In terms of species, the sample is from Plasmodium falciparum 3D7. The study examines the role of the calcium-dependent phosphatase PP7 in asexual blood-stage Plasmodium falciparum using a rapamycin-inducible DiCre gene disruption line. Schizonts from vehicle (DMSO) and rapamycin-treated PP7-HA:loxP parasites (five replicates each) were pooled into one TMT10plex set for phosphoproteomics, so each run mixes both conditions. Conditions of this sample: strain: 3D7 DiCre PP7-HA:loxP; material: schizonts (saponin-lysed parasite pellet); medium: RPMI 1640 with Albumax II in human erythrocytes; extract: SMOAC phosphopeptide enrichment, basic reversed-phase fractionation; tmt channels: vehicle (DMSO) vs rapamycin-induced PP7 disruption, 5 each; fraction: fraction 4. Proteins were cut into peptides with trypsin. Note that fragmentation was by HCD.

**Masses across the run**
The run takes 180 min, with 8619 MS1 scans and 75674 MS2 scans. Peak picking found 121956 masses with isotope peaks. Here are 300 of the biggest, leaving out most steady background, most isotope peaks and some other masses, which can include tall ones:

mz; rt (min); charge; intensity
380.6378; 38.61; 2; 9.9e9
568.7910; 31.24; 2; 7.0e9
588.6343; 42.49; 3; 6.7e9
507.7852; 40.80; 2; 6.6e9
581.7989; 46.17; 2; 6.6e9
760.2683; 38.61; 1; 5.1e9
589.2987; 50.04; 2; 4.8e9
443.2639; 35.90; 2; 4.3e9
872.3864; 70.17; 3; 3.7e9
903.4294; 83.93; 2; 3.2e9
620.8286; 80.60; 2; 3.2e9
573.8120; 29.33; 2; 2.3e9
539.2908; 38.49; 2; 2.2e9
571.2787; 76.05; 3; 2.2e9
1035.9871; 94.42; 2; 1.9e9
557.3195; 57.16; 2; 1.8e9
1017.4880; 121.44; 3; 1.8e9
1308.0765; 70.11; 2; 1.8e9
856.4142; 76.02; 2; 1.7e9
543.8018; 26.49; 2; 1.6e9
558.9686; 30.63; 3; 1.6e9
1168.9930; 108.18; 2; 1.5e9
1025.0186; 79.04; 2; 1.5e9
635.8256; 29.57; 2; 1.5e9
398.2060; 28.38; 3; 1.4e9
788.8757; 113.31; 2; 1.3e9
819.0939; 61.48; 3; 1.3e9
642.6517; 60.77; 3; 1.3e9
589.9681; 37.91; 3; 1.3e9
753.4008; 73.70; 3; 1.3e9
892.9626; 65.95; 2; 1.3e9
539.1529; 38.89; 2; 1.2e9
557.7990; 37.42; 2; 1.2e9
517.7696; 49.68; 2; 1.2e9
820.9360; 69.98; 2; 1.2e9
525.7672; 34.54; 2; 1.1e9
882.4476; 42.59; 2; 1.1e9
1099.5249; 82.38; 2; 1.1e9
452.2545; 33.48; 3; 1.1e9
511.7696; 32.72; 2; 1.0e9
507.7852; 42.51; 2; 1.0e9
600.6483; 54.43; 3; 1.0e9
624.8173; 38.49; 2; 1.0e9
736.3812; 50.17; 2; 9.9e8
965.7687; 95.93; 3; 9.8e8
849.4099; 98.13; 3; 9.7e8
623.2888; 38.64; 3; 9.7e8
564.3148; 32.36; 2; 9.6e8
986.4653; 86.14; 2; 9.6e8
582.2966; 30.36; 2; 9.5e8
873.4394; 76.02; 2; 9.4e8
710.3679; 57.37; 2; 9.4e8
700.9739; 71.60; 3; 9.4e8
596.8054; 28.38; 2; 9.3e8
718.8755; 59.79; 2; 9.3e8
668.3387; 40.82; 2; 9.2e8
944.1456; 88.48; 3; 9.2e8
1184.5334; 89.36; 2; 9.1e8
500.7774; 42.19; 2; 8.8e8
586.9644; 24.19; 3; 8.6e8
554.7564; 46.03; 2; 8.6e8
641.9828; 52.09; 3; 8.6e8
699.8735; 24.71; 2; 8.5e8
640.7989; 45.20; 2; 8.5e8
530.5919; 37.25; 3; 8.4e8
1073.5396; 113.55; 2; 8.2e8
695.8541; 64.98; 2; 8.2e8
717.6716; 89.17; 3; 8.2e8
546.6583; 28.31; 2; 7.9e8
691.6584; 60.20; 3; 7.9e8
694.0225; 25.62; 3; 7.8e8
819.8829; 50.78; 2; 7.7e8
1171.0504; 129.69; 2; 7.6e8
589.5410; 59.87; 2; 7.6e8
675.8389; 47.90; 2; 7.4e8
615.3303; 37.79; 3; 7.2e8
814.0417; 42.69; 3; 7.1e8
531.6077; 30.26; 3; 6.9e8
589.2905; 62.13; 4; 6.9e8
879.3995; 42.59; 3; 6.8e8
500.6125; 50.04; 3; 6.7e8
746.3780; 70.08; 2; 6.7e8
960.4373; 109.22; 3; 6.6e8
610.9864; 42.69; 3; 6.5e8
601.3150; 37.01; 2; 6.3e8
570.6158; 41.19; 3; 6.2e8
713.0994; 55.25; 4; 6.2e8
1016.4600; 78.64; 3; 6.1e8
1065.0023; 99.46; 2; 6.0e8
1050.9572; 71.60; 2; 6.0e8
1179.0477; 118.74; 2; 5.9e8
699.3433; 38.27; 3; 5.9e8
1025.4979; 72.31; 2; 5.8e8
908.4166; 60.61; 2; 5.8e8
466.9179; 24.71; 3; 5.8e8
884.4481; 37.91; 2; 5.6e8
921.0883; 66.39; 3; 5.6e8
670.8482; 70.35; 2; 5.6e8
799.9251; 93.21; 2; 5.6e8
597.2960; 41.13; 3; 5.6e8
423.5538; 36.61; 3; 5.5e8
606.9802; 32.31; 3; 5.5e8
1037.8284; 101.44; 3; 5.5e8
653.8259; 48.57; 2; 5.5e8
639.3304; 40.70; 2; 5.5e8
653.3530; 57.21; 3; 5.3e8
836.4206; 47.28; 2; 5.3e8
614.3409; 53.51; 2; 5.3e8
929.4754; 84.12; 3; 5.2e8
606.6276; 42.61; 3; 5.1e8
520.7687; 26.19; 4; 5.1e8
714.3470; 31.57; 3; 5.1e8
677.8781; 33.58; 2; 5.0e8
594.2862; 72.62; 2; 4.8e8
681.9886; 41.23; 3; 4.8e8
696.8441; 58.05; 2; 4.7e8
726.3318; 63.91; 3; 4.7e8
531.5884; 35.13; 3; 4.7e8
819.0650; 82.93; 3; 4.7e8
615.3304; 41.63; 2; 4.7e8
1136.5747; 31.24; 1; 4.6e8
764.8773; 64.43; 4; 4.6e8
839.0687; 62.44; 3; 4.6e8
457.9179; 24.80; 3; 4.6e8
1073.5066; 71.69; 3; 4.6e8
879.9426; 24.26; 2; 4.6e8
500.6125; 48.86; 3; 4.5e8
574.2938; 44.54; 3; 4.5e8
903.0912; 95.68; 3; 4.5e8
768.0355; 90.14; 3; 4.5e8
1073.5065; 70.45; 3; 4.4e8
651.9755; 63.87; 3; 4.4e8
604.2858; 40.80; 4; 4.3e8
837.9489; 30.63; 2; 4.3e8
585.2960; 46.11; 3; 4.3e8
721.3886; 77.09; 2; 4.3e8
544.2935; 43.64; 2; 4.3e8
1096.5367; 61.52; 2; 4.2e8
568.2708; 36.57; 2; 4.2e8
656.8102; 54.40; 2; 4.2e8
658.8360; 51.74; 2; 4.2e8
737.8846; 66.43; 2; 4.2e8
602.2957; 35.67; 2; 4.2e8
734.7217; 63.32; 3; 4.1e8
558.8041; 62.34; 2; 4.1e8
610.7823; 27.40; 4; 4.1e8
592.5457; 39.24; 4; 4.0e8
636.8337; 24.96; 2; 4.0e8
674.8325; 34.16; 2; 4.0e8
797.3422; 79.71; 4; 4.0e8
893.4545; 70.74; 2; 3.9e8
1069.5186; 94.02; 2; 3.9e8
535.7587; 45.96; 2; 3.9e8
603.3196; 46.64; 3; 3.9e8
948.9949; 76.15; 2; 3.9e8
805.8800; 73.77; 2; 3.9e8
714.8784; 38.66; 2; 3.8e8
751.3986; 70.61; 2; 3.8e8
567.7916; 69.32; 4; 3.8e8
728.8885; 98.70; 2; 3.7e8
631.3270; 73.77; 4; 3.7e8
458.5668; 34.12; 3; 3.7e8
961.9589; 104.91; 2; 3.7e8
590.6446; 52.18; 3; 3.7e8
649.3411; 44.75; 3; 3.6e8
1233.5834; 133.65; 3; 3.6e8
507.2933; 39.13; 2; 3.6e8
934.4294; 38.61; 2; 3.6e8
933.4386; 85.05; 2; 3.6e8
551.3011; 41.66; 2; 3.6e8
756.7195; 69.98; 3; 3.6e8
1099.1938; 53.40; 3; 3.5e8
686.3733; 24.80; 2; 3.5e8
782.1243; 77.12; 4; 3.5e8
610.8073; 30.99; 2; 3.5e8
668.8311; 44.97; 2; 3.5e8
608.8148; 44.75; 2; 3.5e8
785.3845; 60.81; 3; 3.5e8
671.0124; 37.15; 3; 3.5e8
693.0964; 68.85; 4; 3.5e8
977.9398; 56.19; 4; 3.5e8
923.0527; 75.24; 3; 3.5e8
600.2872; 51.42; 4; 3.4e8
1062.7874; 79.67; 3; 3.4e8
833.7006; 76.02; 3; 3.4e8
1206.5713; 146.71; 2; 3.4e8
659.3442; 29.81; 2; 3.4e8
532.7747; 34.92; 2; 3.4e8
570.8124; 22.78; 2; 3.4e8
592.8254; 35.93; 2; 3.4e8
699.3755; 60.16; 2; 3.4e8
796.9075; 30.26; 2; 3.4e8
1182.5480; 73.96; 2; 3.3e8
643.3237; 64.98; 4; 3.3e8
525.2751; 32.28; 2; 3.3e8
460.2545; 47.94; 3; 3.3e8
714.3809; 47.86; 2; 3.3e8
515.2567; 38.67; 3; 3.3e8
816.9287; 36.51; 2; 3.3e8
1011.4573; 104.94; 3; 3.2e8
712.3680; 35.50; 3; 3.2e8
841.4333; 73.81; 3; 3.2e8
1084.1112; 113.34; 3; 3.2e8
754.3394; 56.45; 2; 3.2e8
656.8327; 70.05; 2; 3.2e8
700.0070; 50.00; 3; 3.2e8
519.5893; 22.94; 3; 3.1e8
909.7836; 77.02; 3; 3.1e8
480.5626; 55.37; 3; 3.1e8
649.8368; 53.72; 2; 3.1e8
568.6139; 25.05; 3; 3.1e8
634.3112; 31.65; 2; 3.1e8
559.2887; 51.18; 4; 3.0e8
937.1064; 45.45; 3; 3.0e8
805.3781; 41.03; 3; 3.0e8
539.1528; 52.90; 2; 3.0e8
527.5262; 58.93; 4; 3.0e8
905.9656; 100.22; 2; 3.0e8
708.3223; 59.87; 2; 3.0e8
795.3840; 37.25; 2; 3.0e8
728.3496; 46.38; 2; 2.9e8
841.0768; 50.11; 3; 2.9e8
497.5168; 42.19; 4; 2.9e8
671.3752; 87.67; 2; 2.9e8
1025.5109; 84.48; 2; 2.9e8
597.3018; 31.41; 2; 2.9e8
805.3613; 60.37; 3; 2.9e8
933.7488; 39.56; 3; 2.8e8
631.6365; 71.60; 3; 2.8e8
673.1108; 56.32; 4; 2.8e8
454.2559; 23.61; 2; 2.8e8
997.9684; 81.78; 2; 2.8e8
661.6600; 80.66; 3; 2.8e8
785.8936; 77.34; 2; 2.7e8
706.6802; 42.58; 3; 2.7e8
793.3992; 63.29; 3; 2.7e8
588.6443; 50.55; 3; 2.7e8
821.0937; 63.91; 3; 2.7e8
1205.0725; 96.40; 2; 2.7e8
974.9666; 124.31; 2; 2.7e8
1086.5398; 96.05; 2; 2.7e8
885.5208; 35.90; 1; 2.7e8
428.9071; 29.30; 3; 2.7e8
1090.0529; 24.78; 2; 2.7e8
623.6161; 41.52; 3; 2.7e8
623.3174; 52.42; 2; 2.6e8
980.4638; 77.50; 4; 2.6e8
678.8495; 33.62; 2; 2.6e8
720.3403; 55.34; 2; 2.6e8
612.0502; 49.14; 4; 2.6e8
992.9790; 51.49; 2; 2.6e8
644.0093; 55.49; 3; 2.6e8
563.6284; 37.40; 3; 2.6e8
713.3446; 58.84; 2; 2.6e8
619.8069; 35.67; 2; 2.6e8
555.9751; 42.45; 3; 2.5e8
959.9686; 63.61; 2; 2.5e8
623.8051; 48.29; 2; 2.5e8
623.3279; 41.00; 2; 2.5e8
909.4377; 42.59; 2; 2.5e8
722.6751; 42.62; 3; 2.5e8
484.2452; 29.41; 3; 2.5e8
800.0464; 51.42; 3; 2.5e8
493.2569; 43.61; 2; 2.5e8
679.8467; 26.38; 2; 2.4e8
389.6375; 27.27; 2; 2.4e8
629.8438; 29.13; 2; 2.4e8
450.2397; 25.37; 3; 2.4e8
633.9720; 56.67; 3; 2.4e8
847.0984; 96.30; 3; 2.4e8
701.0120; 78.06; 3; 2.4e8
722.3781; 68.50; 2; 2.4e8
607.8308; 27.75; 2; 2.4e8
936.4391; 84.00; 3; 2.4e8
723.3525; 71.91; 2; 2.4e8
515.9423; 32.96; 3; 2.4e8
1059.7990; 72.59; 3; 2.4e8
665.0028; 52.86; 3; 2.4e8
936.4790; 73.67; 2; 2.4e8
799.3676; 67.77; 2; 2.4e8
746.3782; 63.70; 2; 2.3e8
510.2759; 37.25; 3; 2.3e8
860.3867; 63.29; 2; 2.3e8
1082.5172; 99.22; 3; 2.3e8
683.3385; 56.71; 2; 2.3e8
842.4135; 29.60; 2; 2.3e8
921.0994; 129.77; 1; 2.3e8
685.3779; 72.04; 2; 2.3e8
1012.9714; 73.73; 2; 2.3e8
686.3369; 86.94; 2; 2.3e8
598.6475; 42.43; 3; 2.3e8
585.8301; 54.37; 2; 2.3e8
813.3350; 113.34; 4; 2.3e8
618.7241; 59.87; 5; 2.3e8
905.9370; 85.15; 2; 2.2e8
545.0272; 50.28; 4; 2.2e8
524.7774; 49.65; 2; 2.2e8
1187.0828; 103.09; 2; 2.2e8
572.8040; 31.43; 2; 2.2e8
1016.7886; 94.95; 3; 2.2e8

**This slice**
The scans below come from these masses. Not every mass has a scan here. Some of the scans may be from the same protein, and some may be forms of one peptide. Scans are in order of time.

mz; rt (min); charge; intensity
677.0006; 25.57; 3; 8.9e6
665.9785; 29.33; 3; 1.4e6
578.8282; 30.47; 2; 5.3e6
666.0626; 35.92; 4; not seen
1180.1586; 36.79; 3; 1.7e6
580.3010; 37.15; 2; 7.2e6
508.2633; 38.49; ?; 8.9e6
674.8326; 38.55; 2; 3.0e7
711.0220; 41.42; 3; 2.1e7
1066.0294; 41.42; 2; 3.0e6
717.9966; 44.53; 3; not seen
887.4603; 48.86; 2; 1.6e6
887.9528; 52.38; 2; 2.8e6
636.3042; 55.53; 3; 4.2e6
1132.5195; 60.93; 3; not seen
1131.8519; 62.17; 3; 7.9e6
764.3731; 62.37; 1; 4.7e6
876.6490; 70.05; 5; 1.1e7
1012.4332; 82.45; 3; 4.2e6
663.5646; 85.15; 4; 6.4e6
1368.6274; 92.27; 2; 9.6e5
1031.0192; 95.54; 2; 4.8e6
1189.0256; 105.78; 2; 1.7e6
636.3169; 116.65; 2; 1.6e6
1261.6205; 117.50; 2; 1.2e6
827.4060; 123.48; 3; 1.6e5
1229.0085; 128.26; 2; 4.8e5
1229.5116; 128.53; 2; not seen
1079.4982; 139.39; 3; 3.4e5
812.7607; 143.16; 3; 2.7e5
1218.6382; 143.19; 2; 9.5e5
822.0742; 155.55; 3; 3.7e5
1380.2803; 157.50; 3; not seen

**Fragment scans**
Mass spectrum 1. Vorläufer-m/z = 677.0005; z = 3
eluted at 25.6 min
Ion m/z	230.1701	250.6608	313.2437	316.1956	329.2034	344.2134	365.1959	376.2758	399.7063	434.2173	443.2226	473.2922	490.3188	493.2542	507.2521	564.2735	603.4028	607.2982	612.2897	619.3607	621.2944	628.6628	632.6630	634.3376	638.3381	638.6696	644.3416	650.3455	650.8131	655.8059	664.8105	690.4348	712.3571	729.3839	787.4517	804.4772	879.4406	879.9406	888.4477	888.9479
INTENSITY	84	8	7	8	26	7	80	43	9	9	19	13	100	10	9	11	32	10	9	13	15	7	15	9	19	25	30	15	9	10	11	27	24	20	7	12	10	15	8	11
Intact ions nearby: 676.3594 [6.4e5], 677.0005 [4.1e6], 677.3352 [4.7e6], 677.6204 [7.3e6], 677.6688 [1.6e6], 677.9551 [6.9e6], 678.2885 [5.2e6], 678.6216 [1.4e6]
Peak annotations:
whole tag 230.1701
b2++ 250.6608
b1 344.2134
b4++ 365.1959
y1 376.2758
b5-H3PO4++ 399.7063
b6-H3PO4++ 443.2226
y2-NH3 473.2922
y2 490.3188
b7-H3PO4++ 507.2521
b8-H3PO4++ 564.2735
y3 603.4028
b9-H3PO4++ 621.2944
precursor-H3PO4+++ 644.3416
y9++ 650.8131
b10-H3PO4++ 664.8105
y4 690.4348
b4-NH3 712.3571
b4 729.3839
y5-NH3 787.4517
y5 804.4772
Match: [TMT6plex]-NRNDS[Phospho]SQNNSINK[TMT6plex] 75%; else [TMT6plex]-NRNDSS[Phospho]QNNSINK[TMT6plex] 20%
Too few site-determining ions to place the modification firmly.

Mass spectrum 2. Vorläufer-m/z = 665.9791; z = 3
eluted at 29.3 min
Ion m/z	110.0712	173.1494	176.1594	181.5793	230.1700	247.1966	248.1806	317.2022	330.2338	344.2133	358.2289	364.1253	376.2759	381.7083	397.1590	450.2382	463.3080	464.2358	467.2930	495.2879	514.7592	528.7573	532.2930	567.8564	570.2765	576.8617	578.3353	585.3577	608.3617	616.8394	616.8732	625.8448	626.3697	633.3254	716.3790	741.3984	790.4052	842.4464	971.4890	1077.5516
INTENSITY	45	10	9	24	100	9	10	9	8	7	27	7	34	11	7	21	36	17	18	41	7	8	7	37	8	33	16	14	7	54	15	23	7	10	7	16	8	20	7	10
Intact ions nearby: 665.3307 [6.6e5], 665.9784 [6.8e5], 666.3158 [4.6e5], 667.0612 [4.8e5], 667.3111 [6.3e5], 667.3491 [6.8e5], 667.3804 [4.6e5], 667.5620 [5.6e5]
Peak annotations:
H immonium 110.0712
whole tag 230.1700
a1 330.2338
b1 358.2289
y1 376.2759
y2 463.3080
b6-H3PO4++ 464.2358
a2 467.2930
b2 495.2879
b7-H3PO4++ 528.7573
y3 578.3353
precursor-H3PO4+++ 633.3254
y4 741.3984
b5-H3PO4 790.4052
y5 842.4464
y6 971.4890
Match: [TMT6plex]-QHPS[Phospho]EHETYDSK[TMT6plex] 99%

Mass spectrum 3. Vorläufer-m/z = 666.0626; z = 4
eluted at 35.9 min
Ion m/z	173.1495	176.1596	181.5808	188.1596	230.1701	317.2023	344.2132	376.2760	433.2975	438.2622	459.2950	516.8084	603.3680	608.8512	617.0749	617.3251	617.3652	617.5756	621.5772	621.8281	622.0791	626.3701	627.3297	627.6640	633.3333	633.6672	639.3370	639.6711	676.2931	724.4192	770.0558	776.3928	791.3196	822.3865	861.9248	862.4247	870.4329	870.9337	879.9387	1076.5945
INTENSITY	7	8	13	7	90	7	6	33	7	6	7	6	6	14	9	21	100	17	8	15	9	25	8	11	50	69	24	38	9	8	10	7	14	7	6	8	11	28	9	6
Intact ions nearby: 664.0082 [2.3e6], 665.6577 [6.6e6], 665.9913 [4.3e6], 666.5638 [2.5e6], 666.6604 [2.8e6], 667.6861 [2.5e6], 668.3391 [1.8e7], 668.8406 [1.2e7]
Peak annotations:
whole tag 230.1701
b1 344.2132
y1 376.2760
y4-H3PO4++ 459.2950
y5-H3PO4++ 516.8084
b4 676.2931
b5 791.3196
Match: [TMT6plex]-NGC[Carbamidomethyl]DDTK[TMT6plex]S[Phospho]DDS[Phospho]K[TMT6plex]DK[TMT6plex] 60%; else [TMT6plex]-NGC[Carbamidomethyl]DDT[Phospho]K[TMT6plex]SDDS[Phospho]K[TMT6plex]DK[TMT6plex] 30%
Too few site-determining ions to place the modification firmly.

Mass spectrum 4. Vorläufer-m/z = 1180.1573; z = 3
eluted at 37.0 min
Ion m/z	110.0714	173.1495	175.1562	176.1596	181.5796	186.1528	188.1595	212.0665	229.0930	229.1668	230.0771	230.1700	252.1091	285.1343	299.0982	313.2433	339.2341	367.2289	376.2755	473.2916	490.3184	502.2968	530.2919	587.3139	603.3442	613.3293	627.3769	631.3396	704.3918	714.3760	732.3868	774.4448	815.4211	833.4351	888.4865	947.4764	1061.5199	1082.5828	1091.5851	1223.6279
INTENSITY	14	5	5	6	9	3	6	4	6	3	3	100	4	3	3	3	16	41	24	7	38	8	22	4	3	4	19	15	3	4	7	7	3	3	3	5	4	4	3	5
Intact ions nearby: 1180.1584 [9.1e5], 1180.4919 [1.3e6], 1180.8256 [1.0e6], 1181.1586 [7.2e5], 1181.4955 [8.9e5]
Peak annotations:
H immonium 110.0714
internal NN 229.0930
internal ND 230.0771
whole tag 230.1700
internal HN 252.1091
internal FH 285.1343
a1 339.2341
b1 367.2289
y1 376.2755
y2-NH3 473.2916
y2 490.3184
a2 502.2968
b2 530.2919
a3 603.3442
b3-H2O 613.3293
y3 627.3769
b3 631.3396
a4 704.3918
b4-H2O 714.3760
b4 732.3868
y4 774.4448
b5-H2O 815.4211
b5 833.4351
y5 888.4865
b6 947.4764
b7 1061.5199
Match: [TMT6plex]-HYTTTNNNDDDANNDS[Phospho]SC[Carbamidomethyl]TSNNFHNK[TMT6plex] 30%; else [TMT6plex]-HYTTTNNNDDDANNDSSC[Carbamidomethyl]TS[Phospho]NNFHNK[TMT6plex] 25%; else [TMT6plex]-HYTTTNNNDDDANNDSS[Phospho]C[Carbamidomethyl]TSNNFHNK[TMT6plex] 20%; else [TMT6plex]-HYTTTNNNDDDANNDSSC[Carbamidomethyl]T[Phospho]SNNFHNK[TMT6plex] 15%
Too few site-determining ions to place the modification firmly.

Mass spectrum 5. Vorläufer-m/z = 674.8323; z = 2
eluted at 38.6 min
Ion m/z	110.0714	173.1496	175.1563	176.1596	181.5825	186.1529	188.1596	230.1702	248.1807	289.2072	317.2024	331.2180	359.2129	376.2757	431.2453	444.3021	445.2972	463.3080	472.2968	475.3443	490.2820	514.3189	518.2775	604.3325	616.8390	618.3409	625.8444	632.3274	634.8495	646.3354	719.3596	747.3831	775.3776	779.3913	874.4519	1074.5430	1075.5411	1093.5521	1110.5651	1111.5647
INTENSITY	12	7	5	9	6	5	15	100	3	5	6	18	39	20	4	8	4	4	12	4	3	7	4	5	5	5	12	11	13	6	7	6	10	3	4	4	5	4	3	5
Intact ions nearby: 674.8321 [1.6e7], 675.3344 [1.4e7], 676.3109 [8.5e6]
Peak annotations:
whole tag 230.1702
a1 331.2180
b1 359.2129
y1 376.2757
a2 444.3021
y2-H2O 445.2972
y2 463.3080
b2 472.2968
a3 604.3325
precursor-H3PO4++ 625.8444
b3 632.3274
b4 719.3596
y5-H3PO4 779.3913
Match: [TMT6plex]-EIC[Carbamidomethyl]SS[Phospho]SK[TMT6plex] 80%; else [TMT6plex]-EIC[Carbamidomethyl]SSS[Phospho]K[TMT6plex] 15%
Too few site-determining ions to place the modification firmly.

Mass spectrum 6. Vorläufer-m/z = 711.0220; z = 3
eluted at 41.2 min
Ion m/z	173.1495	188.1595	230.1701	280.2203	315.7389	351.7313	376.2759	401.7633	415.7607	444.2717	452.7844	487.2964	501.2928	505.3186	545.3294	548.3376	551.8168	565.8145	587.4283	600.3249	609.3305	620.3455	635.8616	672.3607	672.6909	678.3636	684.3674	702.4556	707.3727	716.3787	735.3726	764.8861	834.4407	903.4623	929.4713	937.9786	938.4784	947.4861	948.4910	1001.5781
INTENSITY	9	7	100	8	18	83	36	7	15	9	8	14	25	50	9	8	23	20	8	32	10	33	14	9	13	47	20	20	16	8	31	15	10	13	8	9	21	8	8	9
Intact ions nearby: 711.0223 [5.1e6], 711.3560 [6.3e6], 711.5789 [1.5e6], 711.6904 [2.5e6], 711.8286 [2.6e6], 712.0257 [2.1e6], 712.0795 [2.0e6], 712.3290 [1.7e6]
Peak annotations:
whole tag 230.1701
b2++ 351.7313
y1 376.2759
b3++ 415.7607
b4++ 444.2717
b5++ 501.2928
y2 505.3186
b6++ 565.8145
b1 587.4283
b7-H3PO4++ 600.3249
y3 620.3455
precursor-H3PO4+++ 678.3636
b2 702.4556
b9-H3PO4++ 707.3727
y4 735.3726
b10-H3PO4++ 764.8861
y5 834.4407
y6-H3PO4 903.4623
b5 1001.5781
Match: [TMT6plex]-K[TMT6plex]DQGNES[Phospho]VDDEK[TMT6plex] 99%

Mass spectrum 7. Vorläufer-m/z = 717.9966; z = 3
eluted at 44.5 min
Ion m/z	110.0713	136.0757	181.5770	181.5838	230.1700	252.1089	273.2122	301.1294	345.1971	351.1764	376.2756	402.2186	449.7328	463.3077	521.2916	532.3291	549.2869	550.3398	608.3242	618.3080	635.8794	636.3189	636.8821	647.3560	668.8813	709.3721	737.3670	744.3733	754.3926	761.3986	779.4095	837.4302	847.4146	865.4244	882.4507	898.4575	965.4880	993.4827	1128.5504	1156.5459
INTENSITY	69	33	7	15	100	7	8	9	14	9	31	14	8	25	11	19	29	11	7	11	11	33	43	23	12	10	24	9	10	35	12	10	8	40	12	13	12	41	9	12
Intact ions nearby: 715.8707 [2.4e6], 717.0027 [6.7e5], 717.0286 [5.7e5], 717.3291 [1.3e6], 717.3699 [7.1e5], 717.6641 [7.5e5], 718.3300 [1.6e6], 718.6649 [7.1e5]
Peak annotations:
H immonium 110.0713
Y immonium 136.0757
whole tag 230.1700
internal HN 252.1089
internal YH 301.1294
b1 345.1971
y1 376.2756
b2 402.2186
y6-H2O++ 449.7328
y2 463.3077
a3 521.2916
y3-H2O 532.3291
b3 549.2869
y3 550.3398
b4-H3PO4 618.3080
y4-H2O 647.3560
y5-H2O 761.3986
y5 779.4095
b6-H3PO4 847.4146
y6-H2O 898.4575
Match: [TMT6plex]-N[Deamidated]GFS[Phospho]TQQYHNDSSK[TMT6plex] 50%

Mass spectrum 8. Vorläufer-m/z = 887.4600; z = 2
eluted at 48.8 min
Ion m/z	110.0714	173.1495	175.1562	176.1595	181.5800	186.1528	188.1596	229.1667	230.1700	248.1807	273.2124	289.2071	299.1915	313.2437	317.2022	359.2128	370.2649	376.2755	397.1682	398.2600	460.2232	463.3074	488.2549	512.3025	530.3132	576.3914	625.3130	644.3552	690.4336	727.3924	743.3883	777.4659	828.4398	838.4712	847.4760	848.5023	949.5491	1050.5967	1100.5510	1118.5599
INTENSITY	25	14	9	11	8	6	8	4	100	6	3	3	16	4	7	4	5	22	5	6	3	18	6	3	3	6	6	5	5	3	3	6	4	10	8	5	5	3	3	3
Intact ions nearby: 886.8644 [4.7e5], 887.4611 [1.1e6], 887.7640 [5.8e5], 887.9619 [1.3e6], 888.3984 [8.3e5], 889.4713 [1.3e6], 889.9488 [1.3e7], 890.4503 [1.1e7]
Peak annotations:
whole tag 230.1700
y1 376.2755
b1 397.1682
b2-H3PO4 398.2600
y2 463.3074
b3-H3PO4 512.3025
y3 576.3914
y4 690.4336
b5-H3PO4 727.3924
y5 777.4659
b6-H3PO4 828.4398
precursor-H3PO4++ 838.4712
y6 848.5023
y7 949.5491
y8 1050.5967
b9-H3PO4 1100.5510
Match: [TMT6plex]-S[Phospho]VNNTTASNISK[TMT6plex] 80%; else [TMT6plex]-SVNNT[Phospho]TASNISK[TMT6plex] 15%
Too few site-determining ions to place the modification firmly.

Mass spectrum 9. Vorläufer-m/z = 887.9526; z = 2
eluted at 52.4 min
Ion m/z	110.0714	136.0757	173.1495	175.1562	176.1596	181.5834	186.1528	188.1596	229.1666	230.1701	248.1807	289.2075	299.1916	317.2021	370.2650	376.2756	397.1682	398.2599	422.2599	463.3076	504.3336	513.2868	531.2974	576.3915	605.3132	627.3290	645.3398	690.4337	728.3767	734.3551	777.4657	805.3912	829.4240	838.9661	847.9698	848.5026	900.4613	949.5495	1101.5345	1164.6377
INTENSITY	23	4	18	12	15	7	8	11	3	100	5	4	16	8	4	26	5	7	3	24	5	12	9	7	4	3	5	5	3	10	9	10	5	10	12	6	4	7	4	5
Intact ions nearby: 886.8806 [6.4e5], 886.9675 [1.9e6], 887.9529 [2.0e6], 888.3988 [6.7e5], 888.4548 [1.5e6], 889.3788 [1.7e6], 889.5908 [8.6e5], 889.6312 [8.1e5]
Peak annotations:
whole tag 230.1701
y1 376.2756
b1 397.1682
b2-H3PO4 398.2599
y2 463.3076
b3-H3PO4 513.2868
y3 576.3915
b4-H3PO4 627.3290
y4 690.4337
b5-H3PO4 728.3767
y5 777.4657
b6-H3PO4 829.4240
precursor-H3PO4++ 838.9661
y6 848.5026
b7-H3PO4 900.4613
y7 949.5495
b9-H3PO4 1101.5345
y9 1164.6377
Match: [TMT6plex]-S[Phospho]VN[Deamidated]NTTASNISK[TMT6plex] 90%

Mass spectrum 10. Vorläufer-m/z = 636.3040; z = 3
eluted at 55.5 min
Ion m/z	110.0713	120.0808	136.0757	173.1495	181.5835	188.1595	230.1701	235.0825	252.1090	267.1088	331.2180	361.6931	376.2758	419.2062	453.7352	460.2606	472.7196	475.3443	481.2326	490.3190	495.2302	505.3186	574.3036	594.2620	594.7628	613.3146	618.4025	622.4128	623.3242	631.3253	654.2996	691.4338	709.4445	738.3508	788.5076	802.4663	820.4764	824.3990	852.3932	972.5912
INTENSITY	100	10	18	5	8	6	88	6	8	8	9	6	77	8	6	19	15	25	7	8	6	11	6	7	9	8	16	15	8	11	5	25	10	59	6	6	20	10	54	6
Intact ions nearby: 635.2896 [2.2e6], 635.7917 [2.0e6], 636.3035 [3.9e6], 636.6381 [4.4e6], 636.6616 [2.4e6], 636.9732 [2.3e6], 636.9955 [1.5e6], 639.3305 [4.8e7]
Peak annotations:
H immonium 110.0713
F immonium 120.0808
Y immonium 136.0757
whole tag 230.1701
internal NH 252.1090
internal HE 267.1088
b1 331.2180
y1 376.2758
b2 460.2606
y2 475.3443
b6++ 495.2302
b8-H3PO4++ 594.2620
b8-H3PO4++ iso1 594.7628
y3 622.4128
b3 623.3242
y4-H3PO4 691.4338
b4 738.3508
y5-H3PO4 820.4764
a5 824.3990
b5 852.3932
Match: [TMT6plex]-TEYDNHES[Phospho]FVK[TMT6plex] 99%

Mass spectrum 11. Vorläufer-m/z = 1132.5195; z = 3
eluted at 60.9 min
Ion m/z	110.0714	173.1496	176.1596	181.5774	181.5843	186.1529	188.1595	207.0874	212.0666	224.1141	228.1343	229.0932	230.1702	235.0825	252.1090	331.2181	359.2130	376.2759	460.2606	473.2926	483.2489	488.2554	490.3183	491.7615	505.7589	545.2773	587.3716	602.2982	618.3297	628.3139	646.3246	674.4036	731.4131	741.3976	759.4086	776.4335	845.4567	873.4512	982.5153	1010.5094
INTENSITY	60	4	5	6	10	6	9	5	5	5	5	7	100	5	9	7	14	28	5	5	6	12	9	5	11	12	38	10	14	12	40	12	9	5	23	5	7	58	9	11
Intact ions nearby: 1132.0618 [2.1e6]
Peak annotations:
H immonium 110.0714
internal NH-CO 224.1141
internal IN 228.1343
internal NN 229.0932
whole tag 230.1702
internal NH 252.1090
a1 331.2181
b1 359.2130
y1 376.2759
a2 460.2606
y2-NH3 473.2926
b2 488.2554
y2 490.3183
b7++ 505.7589
b3 545.2773
y3 587.3716
a4 618.3297
b4-H2O 628.3139
b4 646.3246
a5 731.4131
b5-H2O 741.3976
b5 759.4086
a6 845.4567
b6 873.4512
a7 982.5153
b7 1010.5094
Match: [TMT6plex]-EEGTINHINNNTDMENINENNS[Phospho]PNK[TMT6plex] as its M+2 isotope 50%; else [TMT6plex]-EEGTINHINNNT[Phospho]DMENINENNSPNK[TMT6plex] as its M+2 isotope 35%
Too few site-determining ions to place the modification firmly.

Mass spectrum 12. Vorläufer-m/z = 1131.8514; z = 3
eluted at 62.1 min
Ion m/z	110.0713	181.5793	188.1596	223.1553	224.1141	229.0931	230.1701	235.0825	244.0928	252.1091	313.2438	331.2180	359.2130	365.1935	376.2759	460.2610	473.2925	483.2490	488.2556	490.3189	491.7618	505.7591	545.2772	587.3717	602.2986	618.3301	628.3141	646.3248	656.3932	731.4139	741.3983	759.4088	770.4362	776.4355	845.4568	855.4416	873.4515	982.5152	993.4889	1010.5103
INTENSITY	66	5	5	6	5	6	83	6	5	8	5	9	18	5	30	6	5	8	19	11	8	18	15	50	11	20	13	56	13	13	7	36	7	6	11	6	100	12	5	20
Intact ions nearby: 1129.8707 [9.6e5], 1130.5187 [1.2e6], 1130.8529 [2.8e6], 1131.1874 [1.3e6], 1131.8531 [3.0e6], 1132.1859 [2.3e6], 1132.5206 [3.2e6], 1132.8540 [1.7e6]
Peak annotations:
H immonium 110.0713
internal NH-CO 224.1141
internal NN 229.0931
whole tag 230.1701
internal EN 244.0928
internal NH 252.1091
a1 331.2180
b1 359.2130
internal INH 365.1935
y1 376.2759
a2 460.2610
y2-NH3 473.2925
b2 488.2556
y2 490.3189
b7++ 505.7591
b3 545.2772
y3 587.3717
a4 618.3301
b4-H2O 628.3141
b4 646.3248
y4-H3PO4 656.3932
a5 731.4139
b5-H2O 741.3983
b5 759.4088
y5-H3PO4 770.4362
a6 845.4568
b6-H2O 855.4416
b6 873.4515
a7 982.5152
b7-NH3 993.4889
b7 1010.5103
Match: [TMT6plex]-EEGTINHINNNTDMENINENNS[Phospho]PNK[TMT6plex] 99%

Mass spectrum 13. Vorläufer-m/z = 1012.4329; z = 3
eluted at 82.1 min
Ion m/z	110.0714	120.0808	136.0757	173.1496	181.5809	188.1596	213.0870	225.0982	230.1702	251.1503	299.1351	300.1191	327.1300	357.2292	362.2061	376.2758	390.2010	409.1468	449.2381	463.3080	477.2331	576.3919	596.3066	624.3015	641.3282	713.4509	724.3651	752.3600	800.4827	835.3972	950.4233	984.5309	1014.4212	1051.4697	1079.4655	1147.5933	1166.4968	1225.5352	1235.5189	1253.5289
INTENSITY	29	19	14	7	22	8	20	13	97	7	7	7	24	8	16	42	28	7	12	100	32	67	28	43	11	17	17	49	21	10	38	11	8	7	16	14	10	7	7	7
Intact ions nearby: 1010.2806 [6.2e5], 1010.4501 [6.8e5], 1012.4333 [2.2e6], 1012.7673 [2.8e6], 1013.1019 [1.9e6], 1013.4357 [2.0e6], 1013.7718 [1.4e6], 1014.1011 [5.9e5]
Peak annotations:
H immonium 110.0714
F immonium 120.0808
Y immonium 136.0757
internal PD 213.0870
internal SH 225.0982
whole tag 230.1702
internal HL 251.1503
internal SPD 300.1191
internal PDN 327.1300
y4++ 357.2292
a1 362.2061
y1 376.2758
b1 390.2010
a2 449.2381
y2 463.3080
b2 477.2331
y3 576.3919
a3 596.3066
b3 624.3015
y4 713.4509
a4 724.3651
b4 752.3600
y5 800.4827
b5-CH4SO 835.3972
b6-CH4SO 950.4233
y7-H3PO4 984.5309
b6 1014.4212
b7-CH4SO 1079.4655
y8-H3PO4 1147.5933
b8-CH4SO 1166.4968
b9-CH4SO 1253.5289
Match: [TMT6plex]-C[Carbamidomethyl]SFQM[Oxidation]DESSPDNFYS[Phospho]DSHLSK[TMT6plex] 90%

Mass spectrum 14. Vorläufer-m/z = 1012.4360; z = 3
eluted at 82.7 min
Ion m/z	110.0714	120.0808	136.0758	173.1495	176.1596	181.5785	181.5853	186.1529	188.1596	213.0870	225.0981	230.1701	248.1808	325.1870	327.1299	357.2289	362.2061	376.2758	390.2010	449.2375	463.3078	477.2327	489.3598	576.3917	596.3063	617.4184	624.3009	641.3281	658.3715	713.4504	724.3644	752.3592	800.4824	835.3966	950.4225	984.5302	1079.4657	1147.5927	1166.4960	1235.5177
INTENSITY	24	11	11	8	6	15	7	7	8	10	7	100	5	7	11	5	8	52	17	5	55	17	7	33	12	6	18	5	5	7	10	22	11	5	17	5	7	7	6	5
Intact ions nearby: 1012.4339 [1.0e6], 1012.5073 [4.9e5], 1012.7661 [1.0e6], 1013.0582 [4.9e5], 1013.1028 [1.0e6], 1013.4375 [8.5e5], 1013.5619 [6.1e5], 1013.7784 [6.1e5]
The same precursor as scan 13. Recurring here: that scan's b3, b4, y1, y2, y3, y4, y4++ and y5.
Peak annotations:
H immonium 110.0714
F immonium 120.0808
Y immonium 136.0758
internal PD 213.0870
internal SH 225.0981
whole tag 230.1701
internal PDN 327.1299
y4++ 357.2289
a1 362.2061
y1 376.2758
b1 390.2010
a2 449.2375
y2 463.3078
b2 477.2327
y3 576.3917
a3 596.3063
b3 624.3009
y4 713.4504
a4 724.3644
b4 752.3592
y5 800.4824
b5-CH4SO 835.3966
b6-CH4SO 950.4225
y7-H3PO4 984.5302
b7-CH4SO 1079.4657
y8-H3PO4 1147.5927
b8-CH4SO 1166.4960
Match: [TMT6plex]-C[Carbamidomethyl]SFQM[Oxidation]DESSPDNFYS[Phospho]DSHLSK[TMT6plex] 85%; else [TMT6plex]-C[Carbamidomethyl]SFQM[Oxidation]DESS[Phospho]PDNFYSDSHLSK[TMT6plex] 5%
Too few site-determining ions to place the modification firmly.

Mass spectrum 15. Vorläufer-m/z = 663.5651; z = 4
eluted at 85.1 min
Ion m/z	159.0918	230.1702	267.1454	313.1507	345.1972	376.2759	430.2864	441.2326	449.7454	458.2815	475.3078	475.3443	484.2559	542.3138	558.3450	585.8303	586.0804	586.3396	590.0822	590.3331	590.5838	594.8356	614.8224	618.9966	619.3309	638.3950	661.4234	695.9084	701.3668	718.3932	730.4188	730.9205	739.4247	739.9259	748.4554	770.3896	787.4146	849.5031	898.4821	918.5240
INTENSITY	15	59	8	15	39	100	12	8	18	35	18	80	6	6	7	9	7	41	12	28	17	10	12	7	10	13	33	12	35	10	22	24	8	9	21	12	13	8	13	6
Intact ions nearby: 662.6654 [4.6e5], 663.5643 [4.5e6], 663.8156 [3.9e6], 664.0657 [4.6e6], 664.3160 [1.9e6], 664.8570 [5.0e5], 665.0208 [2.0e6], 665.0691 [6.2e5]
Peak annotations: no assignments
Match: no confident match

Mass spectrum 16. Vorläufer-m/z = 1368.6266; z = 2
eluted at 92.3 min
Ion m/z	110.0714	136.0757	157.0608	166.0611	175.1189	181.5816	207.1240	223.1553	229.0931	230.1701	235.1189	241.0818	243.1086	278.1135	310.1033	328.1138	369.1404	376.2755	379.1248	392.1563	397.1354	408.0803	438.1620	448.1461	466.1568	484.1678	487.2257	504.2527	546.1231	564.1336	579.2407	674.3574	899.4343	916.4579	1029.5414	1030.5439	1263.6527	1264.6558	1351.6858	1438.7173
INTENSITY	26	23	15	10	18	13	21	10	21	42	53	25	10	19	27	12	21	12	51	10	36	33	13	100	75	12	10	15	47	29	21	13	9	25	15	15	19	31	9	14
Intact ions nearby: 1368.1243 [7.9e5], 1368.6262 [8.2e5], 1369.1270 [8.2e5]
Peak annotations: no assignments
Match: not identified

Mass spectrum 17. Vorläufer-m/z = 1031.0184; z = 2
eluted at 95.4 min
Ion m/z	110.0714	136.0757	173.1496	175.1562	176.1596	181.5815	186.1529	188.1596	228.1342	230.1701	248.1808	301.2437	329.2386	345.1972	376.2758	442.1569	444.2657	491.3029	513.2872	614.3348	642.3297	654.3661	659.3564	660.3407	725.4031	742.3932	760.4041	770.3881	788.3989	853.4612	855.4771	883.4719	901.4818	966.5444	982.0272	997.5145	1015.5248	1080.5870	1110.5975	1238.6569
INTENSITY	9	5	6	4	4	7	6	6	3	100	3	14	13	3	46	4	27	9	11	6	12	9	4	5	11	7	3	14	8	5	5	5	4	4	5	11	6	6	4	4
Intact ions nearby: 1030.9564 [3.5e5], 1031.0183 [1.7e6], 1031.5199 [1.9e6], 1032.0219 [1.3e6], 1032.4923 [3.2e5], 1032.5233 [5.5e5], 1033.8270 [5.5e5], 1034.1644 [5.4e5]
Peak annotations:
Y immonium 136.0757
internal IN 228.1342
whole tag 230.1701
a1 301.2437
b1 329.2386
y1 376.2758
b2 444.2657
y2 491.3029
b3-H3PO4 513.2872
b4-H3PO4 642.3297
y3 654.3661
y4 725.4031
y11-H3PO4++ 760.4041
b5-H3PO4 770.3881
y5 853.4612
b6-H3PO4 883.4719
y6 966.5444
precursor-H3PO4++ 982.0272
b7-H3PO4 997.5145
y7 1080.5870
b8-H3PO4 1110.5975
b9-H3PO4 1238.6569
Match: [TMT6plex]-VDS[Phospho]EQINLQAYDK[TMT6plex] 99%

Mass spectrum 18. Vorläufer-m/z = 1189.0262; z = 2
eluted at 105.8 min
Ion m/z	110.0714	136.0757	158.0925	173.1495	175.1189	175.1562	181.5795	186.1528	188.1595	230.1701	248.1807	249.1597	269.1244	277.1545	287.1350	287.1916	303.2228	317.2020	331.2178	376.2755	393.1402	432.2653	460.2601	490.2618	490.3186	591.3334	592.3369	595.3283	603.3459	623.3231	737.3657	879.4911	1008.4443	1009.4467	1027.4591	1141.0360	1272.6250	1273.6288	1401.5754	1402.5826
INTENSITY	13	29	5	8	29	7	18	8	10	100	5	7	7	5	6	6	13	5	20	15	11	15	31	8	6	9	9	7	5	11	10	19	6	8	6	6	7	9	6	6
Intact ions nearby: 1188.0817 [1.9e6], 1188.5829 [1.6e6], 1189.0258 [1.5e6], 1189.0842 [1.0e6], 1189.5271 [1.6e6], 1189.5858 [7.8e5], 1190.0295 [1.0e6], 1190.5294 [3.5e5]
Peak annotations:
Y immonium 136.0757
y1-NH3 158.0925
y1 175.1189
whole tag 230.1701
internal YI-CO 249.1597
internal YI 277.1545
y2-NH3 287.1350
a1 303.2228
b1 331.2178
internal DYN 393.1402
a2 432.2653
b2 460.2601
y4 490.2618
a3 595.3283
y5 603.3459
b3 623.3231
b4 737.3657
y7 879.4911
b7-H3PO4 1008.4443
Match: [TMT6plex]-TEYNSS[Phospho]DYNDYIISVER 45%; else [TMT6plex]-TEYNS[Phospho]SDYNDYIISVER 35%; else [TMT6plex]-TEYNSSDY[Phospho]NDYIISVER 15%
Too few site-determining ions to place the modification firmly.

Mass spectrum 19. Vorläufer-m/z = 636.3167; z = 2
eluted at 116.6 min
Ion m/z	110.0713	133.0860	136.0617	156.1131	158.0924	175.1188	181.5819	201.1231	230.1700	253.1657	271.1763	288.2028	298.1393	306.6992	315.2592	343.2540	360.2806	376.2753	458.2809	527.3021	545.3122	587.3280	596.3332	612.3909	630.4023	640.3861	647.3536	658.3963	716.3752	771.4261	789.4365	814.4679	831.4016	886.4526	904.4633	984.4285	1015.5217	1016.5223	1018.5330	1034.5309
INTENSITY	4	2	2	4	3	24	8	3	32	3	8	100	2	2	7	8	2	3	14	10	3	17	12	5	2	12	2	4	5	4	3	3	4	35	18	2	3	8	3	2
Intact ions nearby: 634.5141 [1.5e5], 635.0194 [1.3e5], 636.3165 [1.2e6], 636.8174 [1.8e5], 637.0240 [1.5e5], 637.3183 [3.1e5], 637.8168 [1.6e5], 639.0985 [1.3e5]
Peak annotations:
y1-NH3 158.0924
y1 175.1188
whole tag 230.1700
y2-NH3 271.1763
y2 288.2028
a1 315.2592
b1 343.2540
b2 458.2809
b3-H3PO4 527.3021
precursor-H3PO4++ 587.3280
b4-H3PO4 640.3861
y5 647.3536
y6-H3PO4 716.3752
b5-H3PO4 771.4261
y7-H3PO4 831.4016
b6-H3PO4 886.4526
b6 984.4285
Match: [TMT6plex]-IDS[Phospho]LMDIR 99%

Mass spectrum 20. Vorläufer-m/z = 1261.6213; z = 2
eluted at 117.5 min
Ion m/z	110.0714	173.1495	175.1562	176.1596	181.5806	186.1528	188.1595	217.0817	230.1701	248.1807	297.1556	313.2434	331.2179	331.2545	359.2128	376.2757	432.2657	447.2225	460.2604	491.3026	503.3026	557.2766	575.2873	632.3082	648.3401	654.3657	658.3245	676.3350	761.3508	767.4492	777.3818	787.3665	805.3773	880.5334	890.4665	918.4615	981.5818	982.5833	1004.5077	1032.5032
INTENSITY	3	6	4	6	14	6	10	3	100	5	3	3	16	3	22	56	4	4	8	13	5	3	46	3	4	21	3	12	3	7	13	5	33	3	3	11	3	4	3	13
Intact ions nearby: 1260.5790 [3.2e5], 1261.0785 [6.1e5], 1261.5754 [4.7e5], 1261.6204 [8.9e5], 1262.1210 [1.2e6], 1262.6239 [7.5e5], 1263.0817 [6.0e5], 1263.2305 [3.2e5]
Peak annotations:
internal TD 217.0817
whole tag 230.1701
a1 331.2179
b1 359.2128
y1 376.2757
a2 432.2657
b2 460.2604
y2 491.3026
b3-H2O 557.2766
b3 575.2873
a4 648.3401
y3 654.3657
b4-H2O 658.3245
b4 676.3350
y4 767.4492
a5 777.3818
b5-H2O 787.3665
b5 805.3773
y5 880.5334
a6 890.4665
b6 918.4615
y6 981.5818
a7 1004.5077
b7 1032.5032
Match: [TMT6plex]-ETDTELNLS[Phospho]NDTLIYDK[TMT6plex] 98%

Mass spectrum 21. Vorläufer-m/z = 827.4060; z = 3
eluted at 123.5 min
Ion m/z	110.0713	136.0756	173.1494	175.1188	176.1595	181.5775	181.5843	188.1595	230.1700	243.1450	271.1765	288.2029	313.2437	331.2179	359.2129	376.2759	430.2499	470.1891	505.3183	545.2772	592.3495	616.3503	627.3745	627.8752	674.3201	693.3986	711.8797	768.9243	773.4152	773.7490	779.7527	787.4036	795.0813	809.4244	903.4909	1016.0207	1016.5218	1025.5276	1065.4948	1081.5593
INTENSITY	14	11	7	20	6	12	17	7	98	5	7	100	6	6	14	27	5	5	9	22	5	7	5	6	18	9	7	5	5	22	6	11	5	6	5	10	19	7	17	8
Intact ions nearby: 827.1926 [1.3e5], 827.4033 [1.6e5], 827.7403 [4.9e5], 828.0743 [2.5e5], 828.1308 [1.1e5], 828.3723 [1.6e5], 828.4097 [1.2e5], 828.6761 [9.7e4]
Peak annotations:
Y immonium 136.0756
y1 175.1188
whole tag 230.1700
y2-NH3 271.1765
y2 288.2029
a1 331.2179
b1 359.2129
b2 430.2499
b3 545.2772
b4 674.3201
b8++ 711.8797
b5 787.4036
b7 1065.4948
Match: [TMT6plex]-EADEIYDK[TMT6plex]IDS[Phospho]LM[Oxidation]DIR 98%

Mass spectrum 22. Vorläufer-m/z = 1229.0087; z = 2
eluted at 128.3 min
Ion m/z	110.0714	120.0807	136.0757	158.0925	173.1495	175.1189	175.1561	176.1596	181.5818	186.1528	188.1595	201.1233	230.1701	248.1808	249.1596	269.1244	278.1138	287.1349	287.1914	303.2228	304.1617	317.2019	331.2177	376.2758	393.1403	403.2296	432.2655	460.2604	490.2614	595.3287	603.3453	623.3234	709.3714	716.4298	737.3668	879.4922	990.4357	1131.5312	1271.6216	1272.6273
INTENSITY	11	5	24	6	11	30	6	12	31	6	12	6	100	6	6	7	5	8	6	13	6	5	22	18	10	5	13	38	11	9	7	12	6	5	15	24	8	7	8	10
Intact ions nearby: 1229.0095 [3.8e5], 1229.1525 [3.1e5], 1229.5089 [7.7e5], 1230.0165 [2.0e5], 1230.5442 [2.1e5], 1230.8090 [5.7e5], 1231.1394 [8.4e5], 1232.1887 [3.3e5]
Peak annotations:
Y immonium 136.0757
y1-NH3 158.0925
y1 175.1189
internal IS 201.1233
whole tag 230.1701
internal YN 278.1138
y2-NH3 287.1349
a1 303.2228
y2 304.1617
b1 331.2177
internal DYN 393.1403
y3 403.2296
a2 432.2655
b2 460.2604
y4 490.2614
a3 595.3287
y5 603.3453
b3 623.3234
a4 709.3714
y6 716.4298
b4 737.3668
y7 879.4922
y10 1271.6216
y10 iso1 1272.6273
Match: [TMT6plex]-TEYNS[Phospho]S[Phospho]DYNDYIISVER 85%; else [TMT6plex]-TEYNSS[Phospho]DY[Phospho]NDYIISVER 5%; else [TMT6plex]-TEYNS[Phospho]SDY[Phospho]NDYIISVER 5%
Too few site-determining ions to place the modification firmly.

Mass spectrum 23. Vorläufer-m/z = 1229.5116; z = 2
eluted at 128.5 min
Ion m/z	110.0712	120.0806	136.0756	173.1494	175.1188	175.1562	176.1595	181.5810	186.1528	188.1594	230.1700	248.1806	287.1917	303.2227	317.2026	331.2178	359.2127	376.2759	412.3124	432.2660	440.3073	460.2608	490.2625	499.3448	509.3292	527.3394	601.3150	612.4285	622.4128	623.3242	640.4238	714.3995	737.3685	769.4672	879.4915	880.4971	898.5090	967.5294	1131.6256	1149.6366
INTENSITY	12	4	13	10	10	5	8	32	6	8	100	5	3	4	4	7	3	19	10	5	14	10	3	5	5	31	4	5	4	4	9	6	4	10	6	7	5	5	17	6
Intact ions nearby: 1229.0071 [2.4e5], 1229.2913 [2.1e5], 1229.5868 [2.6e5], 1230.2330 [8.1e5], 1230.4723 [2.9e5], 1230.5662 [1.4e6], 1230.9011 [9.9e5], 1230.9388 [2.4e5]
Peak annotations:
Y immonium 136.0756
y1 175.1188
whole tag 230.1700
a1 303.2227
b1 331.2178
a2 432.2660
b2 460.2608
y4 490.2625
b3 623.3242
b4 737.3685
y7 879.4915
y7 iso1 880.4971
Match: [TMT6plex]-TEYNS[Phospho]S[Phospho]DYNDYIISVER as its M+1 isotope 30%; else [TMT6plex]-TEYNS[Phospho]SDY[Phospho]NDYIISVER as its M+1 isotope 25%; else [TMT6plex]-TEYNSS[Phospho]DY[Phospho]NDYIISVER as its M+1 isotope 25%
Too few site-determining ions to place the modification firmly.

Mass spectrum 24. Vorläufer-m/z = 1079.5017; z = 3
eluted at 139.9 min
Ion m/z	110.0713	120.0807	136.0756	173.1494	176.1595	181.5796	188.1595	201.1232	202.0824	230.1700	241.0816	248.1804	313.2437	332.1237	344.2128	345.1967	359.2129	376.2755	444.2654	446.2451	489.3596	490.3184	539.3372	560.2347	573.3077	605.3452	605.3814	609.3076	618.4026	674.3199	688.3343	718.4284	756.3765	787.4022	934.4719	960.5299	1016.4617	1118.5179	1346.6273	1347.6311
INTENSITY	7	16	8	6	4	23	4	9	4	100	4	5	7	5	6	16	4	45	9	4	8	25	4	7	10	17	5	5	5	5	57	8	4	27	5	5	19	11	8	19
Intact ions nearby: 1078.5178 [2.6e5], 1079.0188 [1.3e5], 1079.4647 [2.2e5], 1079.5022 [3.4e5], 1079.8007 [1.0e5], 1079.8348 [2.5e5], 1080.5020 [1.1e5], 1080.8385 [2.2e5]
Peak annotations:
F immonium 120.0807
internal SN 202.0824
whole tag 230.1700
b1 345.1967
y1 376.2755
b2 444.2654
y2 490.3184
b3 573.3077
y3 605.3452
b4 688.3343
y4 718.4284
b5 787.4022
b6 934.4719
y6 960.5299
b8-H3PO4 1118.5179
b10-H3PO4 1346.6273
Match: [TMT6plex]-DVEDVFS[Phospho]DLDIESSNNSTNQLDNK[TMT6plex] 90%

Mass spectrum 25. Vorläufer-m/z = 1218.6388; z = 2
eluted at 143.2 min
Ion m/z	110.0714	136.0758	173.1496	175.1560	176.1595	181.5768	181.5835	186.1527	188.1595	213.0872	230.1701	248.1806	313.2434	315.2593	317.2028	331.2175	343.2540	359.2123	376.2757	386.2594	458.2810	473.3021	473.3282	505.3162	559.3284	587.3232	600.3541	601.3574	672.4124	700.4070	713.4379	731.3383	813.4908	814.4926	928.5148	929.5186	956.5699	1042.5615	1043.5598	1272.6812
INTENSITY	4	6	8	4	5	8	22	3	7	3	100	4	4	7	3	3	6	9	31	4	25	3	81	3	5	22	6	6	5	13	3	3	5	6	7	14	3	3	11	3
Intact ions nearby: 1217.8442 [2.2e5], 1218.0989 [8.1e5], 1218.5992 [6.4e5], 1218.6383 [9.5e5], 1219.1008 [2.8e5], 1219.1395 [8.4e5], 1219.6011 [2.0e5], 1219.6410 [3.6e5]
Peak annotations:
internal DP 213.0872
whole tag 230.1701
a1 315.2593
b1 343.2540
y1 376.2757
b2 458.2810
y2 473.3282
a3 559.3284
b3 587.3232
a4 672.4124
b4 700.4070
b5 813.4908
b6 928.5148
b7 1042.5615
Match: [TMT6plex]-LDELIDNVEGQT[Phospho]VIDPK[TMT6plex] 99%

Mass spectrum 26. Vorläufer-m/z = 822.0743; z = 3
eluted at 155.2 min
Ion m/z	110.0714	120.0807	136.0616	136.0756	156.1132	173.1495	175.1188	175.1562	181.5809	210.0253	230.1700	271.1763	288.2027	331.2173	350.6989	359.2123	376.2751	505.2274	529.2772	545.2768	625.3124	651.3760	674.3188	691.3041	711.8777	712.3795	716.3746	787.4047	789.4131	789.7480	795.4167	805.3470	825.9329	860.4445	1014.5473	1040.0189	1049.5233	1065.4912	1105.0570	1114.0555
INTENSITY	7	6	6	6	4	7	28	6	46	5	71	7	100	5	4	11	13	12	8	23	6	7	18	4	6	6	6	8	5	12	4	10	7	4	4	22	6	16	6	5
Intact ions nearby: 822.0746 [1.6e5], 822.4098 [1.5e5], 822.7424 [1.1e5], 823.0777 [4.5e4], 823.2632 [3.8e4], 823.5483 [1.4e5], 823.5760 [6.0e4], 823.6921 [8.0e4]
Against scan 21, the neutral mass is about 16.00 Da lighter. Shared peaks include scan 21's b1, b3, b4, b5, b7, b8++, y1 and y2.
Peak annotations:
Y immonium 136.0756
y1 175.1188
whole tag 230.1700
y2-NH3 271.1763
y2 288.2027
a1 331.2173
b1 359.2123
b3 545.2768
y9-H3PO4++ 651.3760
b4 674.3188
b8++ 711.8777
b8++ iso1 712.3795
y6-H3PO4 716.3746
b5 787.4047
precursor-H3PO4+++ 789.4131
precursor-H3PO4+++ iso1 789.7480
b10++ 825.9329
b11-H3PO4++ 860.4445
b14-H3PO4++ 1040.0189
b7 1065.4912
Match: [TMT6plex]-EADEIYDK[TMT6plex]IDS[Phospho]LMDIR 99%

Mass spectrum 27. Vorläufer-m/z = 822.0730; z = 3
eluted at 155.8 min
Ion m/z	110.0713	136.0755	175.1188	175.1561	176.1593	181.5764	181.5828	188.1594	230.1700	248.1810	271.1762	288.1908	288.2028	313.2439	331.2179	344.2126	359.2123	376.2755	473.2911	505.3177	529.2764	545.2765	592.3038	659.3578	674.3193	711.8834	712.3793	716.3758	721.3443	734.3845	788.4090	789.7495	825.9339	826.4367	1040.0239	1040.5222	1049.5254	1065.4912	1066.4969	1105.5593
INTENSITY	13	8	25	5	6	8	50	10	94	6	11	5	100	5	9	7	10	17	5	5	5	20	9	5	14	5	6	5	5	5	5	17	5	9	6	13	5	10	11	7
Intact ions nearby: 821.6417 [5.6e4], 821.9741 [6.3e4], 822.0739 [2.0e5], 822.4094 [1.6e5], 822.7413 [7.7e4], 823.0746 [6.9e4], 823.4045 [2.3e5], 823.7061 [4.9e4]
The same precursor as scan 26. The peaks in common include that scan's b1, b3, b4, b7, b8++, b10++, y1 and y2.
Peak annotations:
Y immonium 136.0755
y1 175.1188
whole tag 230.1700
y2-NH3 271.1762
y2 288.2028
a1 331.2179
b1 359.2123
internal DK[TMT6plex] 473.2911
b3 545.2765
b4 674.3193
b8++ 711.8834
b8++ iso1 712.3793
y6-H3PO4 716.3758
b10++ 825.9339
b10++ iso1 826.4367
b14-H3PO4++ 1040.0239
b14-H3PO4++ iso1 1040.5222
b7 1065.4912
b7 iso1 1066.4969
Match: [TMT6plex]-EADEIYDK[TMT6plex]IDS[Phospho]LMDIR 98%

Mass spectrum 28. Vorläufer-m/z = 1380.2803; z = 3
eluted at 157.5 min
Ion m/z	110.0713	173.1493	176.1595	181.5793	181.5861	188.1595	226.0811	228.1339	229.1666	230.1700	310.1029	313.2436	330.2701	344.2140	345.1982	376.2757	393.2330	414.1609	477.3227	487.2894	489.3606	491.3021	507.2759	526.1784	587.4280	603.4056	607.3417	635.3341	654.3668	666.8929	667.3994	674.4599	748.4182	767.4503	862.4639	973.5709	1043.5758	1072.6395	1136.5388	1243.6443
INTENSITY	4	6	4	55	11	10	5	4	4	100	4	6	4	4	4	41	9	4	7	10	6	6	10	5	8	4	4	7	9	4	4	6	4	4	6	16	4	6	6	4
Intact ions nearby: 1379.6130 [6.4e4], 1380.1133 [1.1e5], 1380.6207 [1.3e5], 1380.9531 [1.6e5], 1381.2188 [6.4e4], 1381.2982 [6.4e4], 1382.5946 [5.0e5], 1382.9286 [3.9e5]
Against scan 20, this peptide measures about 1616.59 Da heavier. The peaks in common include scan 20's y1, y2, y3 and y4.
Peak annotations:
whole tag 230.1700
y1 376.2757
b1 393.2330
y2 491.3021
b2 507.2759
a3 607.3417
b3 635.3341
y3 654.3668
b4 748.4182
y4 767.4503
b5 862.4639
b7 1136.5388
Match: [TMT6plex]-YNQLNC[Carbamidomethyl]NIK[TMT6plex]ET[Phospho]DT[Phospho]ELNLS[Phospho]NDT[Phospho]LIYDK[TMT6plex] 70%

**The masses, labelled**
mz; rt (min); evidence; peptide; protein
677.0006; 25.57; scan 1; [TMT6plex]-NRNDS[Phospho]SQNNSINK[TMT6plex] (site uncertain); N-alpha-acetyltransferase 40 (Q8IE83)
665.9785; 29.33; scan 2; [TMT6plex]-QHPS[Phospho]EHETYDSK[TMT6plex]; N-alpha-acetyltransferase 40 (Q8IE83)
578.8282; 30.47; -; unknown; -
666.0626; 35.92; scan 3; [TMT6plex]-NGC[Carbamidomethyl]DDTK[TMT6plex]S[Phospho]DDS[Phospho]K[TMT6plex]DK[TMT6plex] (site uncertain); Pre-mRNA-processing factor 6, putative (Q8IIR0)
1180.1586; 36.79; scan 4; [TMT6plex]-HYTTTNNNDDDANNDS[Phospho]SC[Carbamidomethyl]TSNNFHNK[TMT6plex] (site uncertain); Pre-mRNA-processing factor 6, putative (Q8IIR0)
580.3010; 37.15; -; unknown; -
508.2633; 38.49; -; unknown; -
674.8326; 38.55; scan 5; [TMT6plex]-EIC[Carbamidomethyl]SS[Phospho]SK[TMT6plex] (site uncertain); Uncharacterized protein (Q8IHZ8)
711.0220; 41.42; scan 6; [TMT6plex]-K[TMT6plex]DQGNES[Phospho]VDDEK[TMT6plex]; Pre-mRNA-processing factor 6, putative (Q8IIR0)
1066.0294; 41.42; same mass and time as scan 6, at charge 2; [TMT6plex]-K[TMT6plex]DQGNES[Phospho]VDDEK[TMT6plex]; Pre-mRNA-processing factor 6, putative (Q8IIR0)
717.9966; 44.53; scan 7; [TMT6plex]-N[Deamidated]GFS[Phospho]TQQYHNDSSK[TMT6plex] (only a guess); Uncharacterized protein (Q8IM62), if the peptide is right
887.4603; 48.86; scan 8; [TMT6plex]-S[Phospho]VNNTTASNISK[TMT6plex] (site uncertain); Pre-mRNA-processing factor 6, putative (Q8IIR0)
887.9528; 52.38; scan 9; [TMT6plex]-S[Phospho]VN[Deamidated]NTTASNISK[TMT6plex]; Pre-mRNA-processing factor 6, putative (Q8IIR0)
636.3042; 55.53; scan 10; [TMT6plex]-TEYDNHES[Phospho]FVK[TMT6plex]; Uncharacterized protein (Q8IM62)
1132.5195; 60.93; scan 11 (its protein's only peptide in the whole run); [TMT6plex]-EEGTINHINNNTDMENINENNS[Phospho]PNK[TMT6plex] as its M+2 isotope (site uncertain); Uncharacterized protein (Q8IJ80) (rests on one peptide)
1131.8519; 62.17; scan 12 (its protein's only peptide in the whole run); [TMT6plex]-EEGTINHINNNTDMENINENNS[Phospho]PNK[TMT6plex]; Uncharacterized protein (Q8IJ80) (rests on one peptide)
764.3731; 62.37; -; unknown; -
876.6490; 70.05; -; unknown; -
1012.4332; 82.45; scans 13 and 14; [TMT6plex]-C[Carbamidomethyl]SFQM[Oxidation]DESSPDNFYS[Phospho]DSHLSK[TMT6plex]; N-alpha-acetyltransferase 40 (Q8IE83)
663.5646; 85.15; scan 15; unknown; -
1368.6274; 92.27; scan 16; unknown; -
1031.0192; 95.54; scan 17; [TMT6plex]-VDS[Phospho]EQINLQAYDK[TMT6plex]; Uncharacterized protein (Q8IM62)
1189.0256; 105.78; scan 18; [TMT6plex]-TEYNSS[Phospho]DYNDYIISVER (site uncertain); Uncharacterized protein (Q8IM62)
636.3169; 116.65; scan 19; [TMT6plex]-IDS[Phospho]LMDIR; Pre-mRNA-processing factor 6, putative (Q8IIR0)
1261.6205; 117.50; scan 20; [TMT6plex]-ETDTELNLS[Phospho]NDTLIYDK[TMT6plex]; Uncharacterized protein (Q8IM62)
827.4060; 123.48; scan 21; [TMT6plex]-EADEIYDK[TMT6plex]IDS[Phospho]LM[Oxidation]DIR; Pre-mRNA-processing factor 6, putative (Q8IIR0)
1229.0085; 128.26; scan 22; [TMT6plex]-TEYNS[Phospho]S[Phospho]DYNDYIISVER (site uncertain); Uncharacterized protein (Q8IM62)
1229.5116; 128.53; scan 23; [TMT6plex]-TEYNS[Phospho]S[Phospho]DYNDYIISVER as its M+1 isotope (site uncertain); Uncharacterized protein (Q8IM62)
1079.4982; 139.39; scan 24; [TMT6plex]-DVEDVFS[Phospho]DLDIESSNNSTNQLDNK[TMT6plex]; Uncharacterized protein (Q8IHZ8)
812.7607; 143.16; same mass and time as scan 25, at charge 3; [TMT6plex]-LDELIDNVEGQT[Phospho]VIDPK[TMT6plex]; Pre-mRNA-processing factor 6, putative (Q8IIR0)
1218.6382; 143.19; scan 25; [TMT6plex]-LDELIDNVEGQT[Phospho]VIDPK[TMT6plex]; Pre-mRNA-processing factor 6, putative (Q8IIR0)
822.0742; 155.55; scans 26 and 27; [TMT6plex]-EADEIYDK[TMT6plex]IDS[Phospho]LMDIR; Pre-mRNA-processing factor 6, putative (Q8IIR0)
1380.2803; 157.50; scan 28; [TMT6plex]-YNQLNC[Carbamidomethyl]NIK[TMT6plex]ET[Phospho]DT[Phospho]ELNLS[Phospho]NDT[Phospho]LIYDK[TMT6plex] (uncertain); Uncharacterized protein (Q8IM62), if the peptide is right

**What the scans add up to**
- Scans 1, 2, 13 and 14: 3 peptides of N-alpha-acetyltransferase 40 (PF3D7_1323300, Q8IE83). These scans cover residues 65-77, 200-211 and 319-339 of its 352 residues.
- Scans 3, 4, 6, 8, 9, 19, 21, 25, 26 and 27: 7 peptides of Pre-mRNA-processing factor 6, putative (PF3D7_1110200, Q8IIR0). These scans cover residues 97-112, 370-386, 860-873, 885-910, 1028-1039 and 1260-1271 of its 1329 residues.
- Scans 5 and 24: 2 peptides of Uncharacterized protein (PF3D7_1136600, Q8IHZ8). These scans cover residues 695-701 and 1150-1173 of its 1322 residues.
- Scans 10, 17, 18, 20, 22 and 23: 4 peptides of Uncharacterized protein (PF3D7_1402800, Q8IM62). These scans cover residues 725-737, 1017-1044 and 1289-1305 of its 1511 residues. Scans 7 and 28 may belong here too.